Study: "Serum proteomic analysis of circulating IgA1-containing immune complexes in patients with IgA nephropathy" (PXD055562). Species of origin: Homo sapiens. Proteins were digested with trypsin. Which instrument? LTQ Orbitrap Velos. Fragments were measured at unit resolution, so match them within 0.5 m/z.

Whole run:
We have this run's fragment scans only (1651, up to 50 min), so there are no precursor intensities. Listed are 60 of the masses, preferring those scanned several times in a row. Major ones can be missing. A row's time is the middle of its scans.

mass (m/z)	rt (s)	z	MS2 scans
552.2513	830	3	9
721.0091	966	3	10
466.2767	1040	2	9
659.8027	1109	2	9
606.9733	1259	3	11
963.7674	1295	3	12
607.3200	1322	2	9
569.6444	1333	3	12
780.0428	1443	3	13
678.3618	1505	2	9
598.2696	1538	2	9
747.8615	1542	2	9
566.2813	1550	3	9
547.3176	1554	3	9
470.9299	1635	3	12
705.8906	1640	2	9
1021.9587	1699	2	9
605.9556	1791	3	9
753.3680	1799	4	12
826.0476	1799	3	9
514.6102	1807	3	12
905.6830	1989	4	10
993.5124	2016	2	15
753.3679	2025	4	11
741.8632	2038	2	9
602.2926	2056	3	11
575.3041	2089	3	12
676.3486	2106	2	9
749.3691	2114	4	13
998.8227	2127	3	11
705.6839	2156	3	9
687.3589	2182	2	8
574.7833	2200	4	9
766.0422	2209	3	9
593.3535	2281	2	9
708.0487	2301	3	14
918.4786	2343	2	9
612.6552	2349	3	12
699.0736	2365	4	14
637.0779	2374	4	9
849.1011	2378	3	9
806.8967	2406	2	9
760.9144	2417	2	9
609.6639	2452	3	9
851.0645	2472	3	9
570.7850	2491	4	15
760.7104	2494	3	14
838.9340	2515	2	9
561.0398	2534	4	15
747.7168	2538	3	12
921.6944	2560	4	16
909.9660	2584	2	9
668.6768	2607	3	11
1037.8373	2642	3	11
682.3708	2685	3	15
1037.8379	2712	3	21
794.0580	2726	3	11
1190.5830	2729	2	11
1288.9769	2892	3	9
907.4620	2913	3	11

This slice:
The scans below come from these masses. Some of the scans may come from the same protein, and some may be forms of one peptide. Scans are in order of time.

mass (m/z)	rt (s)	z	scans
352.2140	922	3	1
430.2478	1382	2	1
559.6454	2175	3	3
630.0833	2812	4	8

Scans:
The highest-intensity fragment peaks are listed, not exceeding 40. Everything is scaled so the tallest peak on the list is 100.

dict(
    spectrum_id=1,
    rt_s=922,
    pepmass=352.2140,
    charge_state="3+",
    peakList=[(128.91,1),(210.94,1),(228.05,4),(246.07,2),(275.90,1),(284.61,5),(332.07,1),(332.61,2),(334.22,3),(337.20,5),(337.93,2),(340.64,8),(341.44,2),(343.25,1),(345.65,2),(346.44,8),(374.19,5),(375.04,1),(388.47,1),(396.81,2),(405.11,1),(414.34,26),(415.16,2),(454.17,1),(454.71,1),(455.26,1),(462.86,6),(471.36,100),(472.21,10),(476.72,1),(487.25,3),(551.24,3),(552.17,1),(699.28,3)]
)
Proposed peptides:
1. LDNQPIVKK: fairly high
2. LNDQPIVKK: very low
Matched peaks, assuming the first:
471.36 y8(2+) or b4
346.44 precursor-18(3+)
374.19 y3
284.61 b5(2+)
551.24 b5-17
487.25 y4
375.04 y3 iso1
552.17 b5-17 iso1

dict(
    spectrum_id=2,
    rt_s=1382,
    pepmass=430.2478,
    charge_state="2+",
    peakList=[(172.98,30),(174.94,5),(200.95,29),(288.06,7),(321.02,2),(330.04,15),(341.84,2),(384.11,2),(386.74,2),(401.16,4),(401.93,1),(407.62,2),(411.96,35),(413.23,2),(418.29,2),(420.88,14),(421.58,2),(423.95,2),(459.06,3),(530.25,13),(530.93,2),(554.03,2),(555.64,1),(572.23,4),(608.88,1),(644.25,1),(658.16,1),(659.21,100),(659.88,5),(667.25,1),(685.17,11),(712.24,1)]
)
Proposed peptides: no reliable match

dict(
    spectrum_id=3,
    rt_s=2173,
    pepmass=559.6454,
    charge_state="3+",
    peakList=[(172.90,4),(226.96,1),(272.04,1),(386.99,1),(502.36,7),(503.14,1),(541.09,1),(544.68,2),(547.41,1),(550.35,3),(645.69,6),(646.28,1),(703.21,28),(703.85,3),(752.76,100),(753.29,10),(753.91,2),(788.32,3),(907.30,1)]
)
Proposed peptides:
1. TAVDGELVVLYDVKR: fairly high
Matched peaks:
752.76 y13(2+)
703.21 y12(2+)
502.36 y13(3+)
645.69 y11(2+)
172.90 b2
788.32 y14(2+)
272.04 b3

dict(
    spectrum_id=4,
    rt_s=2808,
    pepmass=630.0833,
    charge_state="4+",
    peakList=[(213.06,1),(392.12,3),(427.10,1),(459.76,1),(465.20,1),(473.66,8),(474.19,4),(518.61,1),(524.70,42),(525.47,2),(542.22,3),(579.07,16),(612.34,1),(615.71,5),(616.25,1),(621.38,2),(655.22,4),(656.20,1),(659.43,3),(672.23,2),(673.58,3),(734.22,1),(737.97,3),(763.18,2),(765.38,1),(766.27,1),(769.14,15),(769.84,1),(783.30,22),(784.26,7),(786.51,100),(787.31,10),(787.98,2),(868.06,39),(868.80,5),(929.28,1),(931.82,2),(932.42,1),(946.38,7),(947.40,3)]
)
Proposed peptides: not identified

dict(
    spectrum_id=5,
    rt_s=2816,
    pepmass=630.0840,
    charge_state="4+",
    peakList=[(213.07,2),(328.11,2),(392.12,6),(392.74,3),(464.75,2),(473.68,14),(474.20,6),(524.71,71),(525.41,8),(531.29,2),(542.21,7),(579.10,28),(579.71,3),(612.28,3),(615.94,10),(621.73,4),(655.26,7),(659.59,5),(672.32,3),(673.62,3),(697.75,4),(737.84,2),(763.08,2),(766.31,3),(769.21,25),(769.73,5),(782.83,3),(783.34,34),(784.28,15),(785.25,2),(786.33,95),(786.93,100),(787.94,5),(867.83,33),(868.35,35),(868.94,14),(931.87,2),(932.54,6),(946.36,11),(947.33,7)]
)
Proposed peptides: unassigned

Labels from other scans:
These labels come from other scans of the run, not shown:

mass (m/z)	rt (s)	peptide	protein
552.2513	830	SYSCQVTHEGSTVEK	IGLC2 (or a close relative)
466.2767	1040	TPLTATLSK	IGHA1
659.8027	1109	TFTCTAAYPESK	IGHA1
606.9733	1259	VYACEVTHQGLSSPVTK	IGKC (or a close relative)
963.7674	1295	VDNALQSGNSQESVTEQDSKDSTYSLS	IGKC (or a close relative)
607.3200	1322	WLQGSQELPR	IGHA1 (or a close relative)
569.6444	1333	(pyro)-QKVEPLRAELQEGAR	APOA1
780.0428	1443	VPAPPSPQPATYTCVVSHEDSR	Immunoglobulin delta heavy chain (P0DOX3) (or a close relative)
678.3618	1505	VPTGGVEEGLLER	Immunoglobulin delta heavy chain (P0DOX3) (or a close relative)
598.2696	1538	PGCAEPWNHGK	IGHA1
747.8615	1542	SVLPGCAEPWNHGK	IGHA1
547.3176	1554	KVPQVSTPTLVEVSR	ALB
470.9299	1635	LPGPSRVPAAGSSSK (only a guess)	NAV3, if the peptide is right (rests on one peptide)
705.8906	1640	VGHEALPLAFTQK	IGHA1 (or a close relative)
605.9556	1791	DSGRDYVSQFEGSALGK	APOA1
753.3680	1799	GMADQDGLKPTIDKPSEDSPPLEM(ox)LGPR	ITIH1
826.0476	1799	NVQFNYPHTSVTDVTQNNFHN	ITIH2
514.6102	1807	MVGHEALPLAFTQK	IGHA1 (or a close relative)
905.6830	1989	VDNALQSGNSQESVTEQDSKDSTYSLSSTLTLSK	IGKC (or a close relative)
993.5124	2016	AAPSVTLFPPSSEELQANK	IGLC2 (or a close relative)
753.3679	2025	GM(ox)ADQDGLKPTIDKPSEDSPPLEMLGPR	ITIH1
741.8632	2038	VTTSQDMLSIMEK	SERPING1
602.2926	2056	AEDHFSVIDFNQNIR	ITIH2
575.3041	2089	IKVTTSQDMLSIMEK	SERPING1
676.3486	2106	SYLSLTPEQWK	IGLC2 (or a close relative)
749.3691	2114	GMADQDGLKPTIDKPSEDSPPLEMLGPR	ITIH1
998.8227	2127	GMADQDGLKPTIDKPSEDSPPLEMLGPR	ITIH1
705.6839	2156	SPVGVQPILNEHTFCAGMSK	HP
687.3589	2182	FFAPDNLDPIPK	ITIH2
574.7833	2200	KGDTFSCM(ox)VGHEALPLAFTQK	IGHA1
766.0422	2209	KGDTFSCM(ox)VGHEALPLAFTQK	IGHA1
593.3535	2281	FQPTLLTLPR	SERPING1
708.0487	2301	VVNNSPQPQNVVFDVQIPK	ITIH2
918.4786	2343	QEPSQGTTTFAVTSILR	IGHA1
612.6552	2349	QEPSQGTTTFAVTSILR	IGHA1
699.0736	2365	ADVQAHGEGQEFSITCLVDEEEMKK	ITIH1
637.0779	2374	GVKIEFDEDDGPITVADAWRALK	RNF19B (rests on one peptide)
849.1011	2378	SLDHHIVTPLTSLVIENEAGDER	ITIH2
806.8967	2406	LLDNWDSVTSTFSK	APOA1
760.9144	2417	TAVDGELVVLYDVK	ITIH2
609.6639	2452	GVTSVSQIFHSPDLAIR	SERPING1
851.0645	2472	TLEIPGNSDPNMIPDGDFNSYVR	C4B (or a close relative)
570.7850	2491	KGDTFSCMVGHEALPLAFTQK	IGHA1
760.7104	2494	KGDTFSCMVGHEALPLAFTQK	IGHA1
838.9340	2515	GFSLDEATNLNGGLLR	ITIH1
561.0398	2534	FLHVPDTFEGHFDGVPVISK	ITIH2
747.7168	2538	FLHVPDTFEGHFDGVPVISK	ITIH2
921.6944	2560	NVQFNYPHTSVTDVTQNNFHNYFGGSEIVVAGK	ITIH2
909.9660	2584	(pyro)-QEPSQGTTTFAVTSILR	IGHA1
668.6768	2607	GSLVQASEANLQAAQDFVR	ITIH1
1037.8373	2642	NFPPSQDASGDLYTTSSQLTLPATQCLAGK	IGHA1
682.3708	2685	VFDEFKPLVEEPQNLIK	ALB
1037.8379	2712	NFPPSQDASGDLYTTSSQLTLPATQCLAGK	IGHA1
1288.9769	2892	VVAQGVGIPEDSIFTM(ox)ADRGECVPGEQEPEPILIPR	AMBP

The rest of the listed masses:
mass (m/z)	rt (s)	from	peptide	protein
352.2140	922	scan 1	LDNQPIVKK	CHD9
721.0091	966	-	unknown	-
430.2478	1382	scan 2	unknown	-
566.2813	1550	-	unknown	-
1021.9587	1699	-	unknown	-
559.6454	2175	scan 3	TAVDGELVVLYDVKR	ITIH2
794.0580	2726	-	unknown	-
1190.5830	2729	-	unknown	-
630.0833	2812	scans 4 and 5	unknown	-
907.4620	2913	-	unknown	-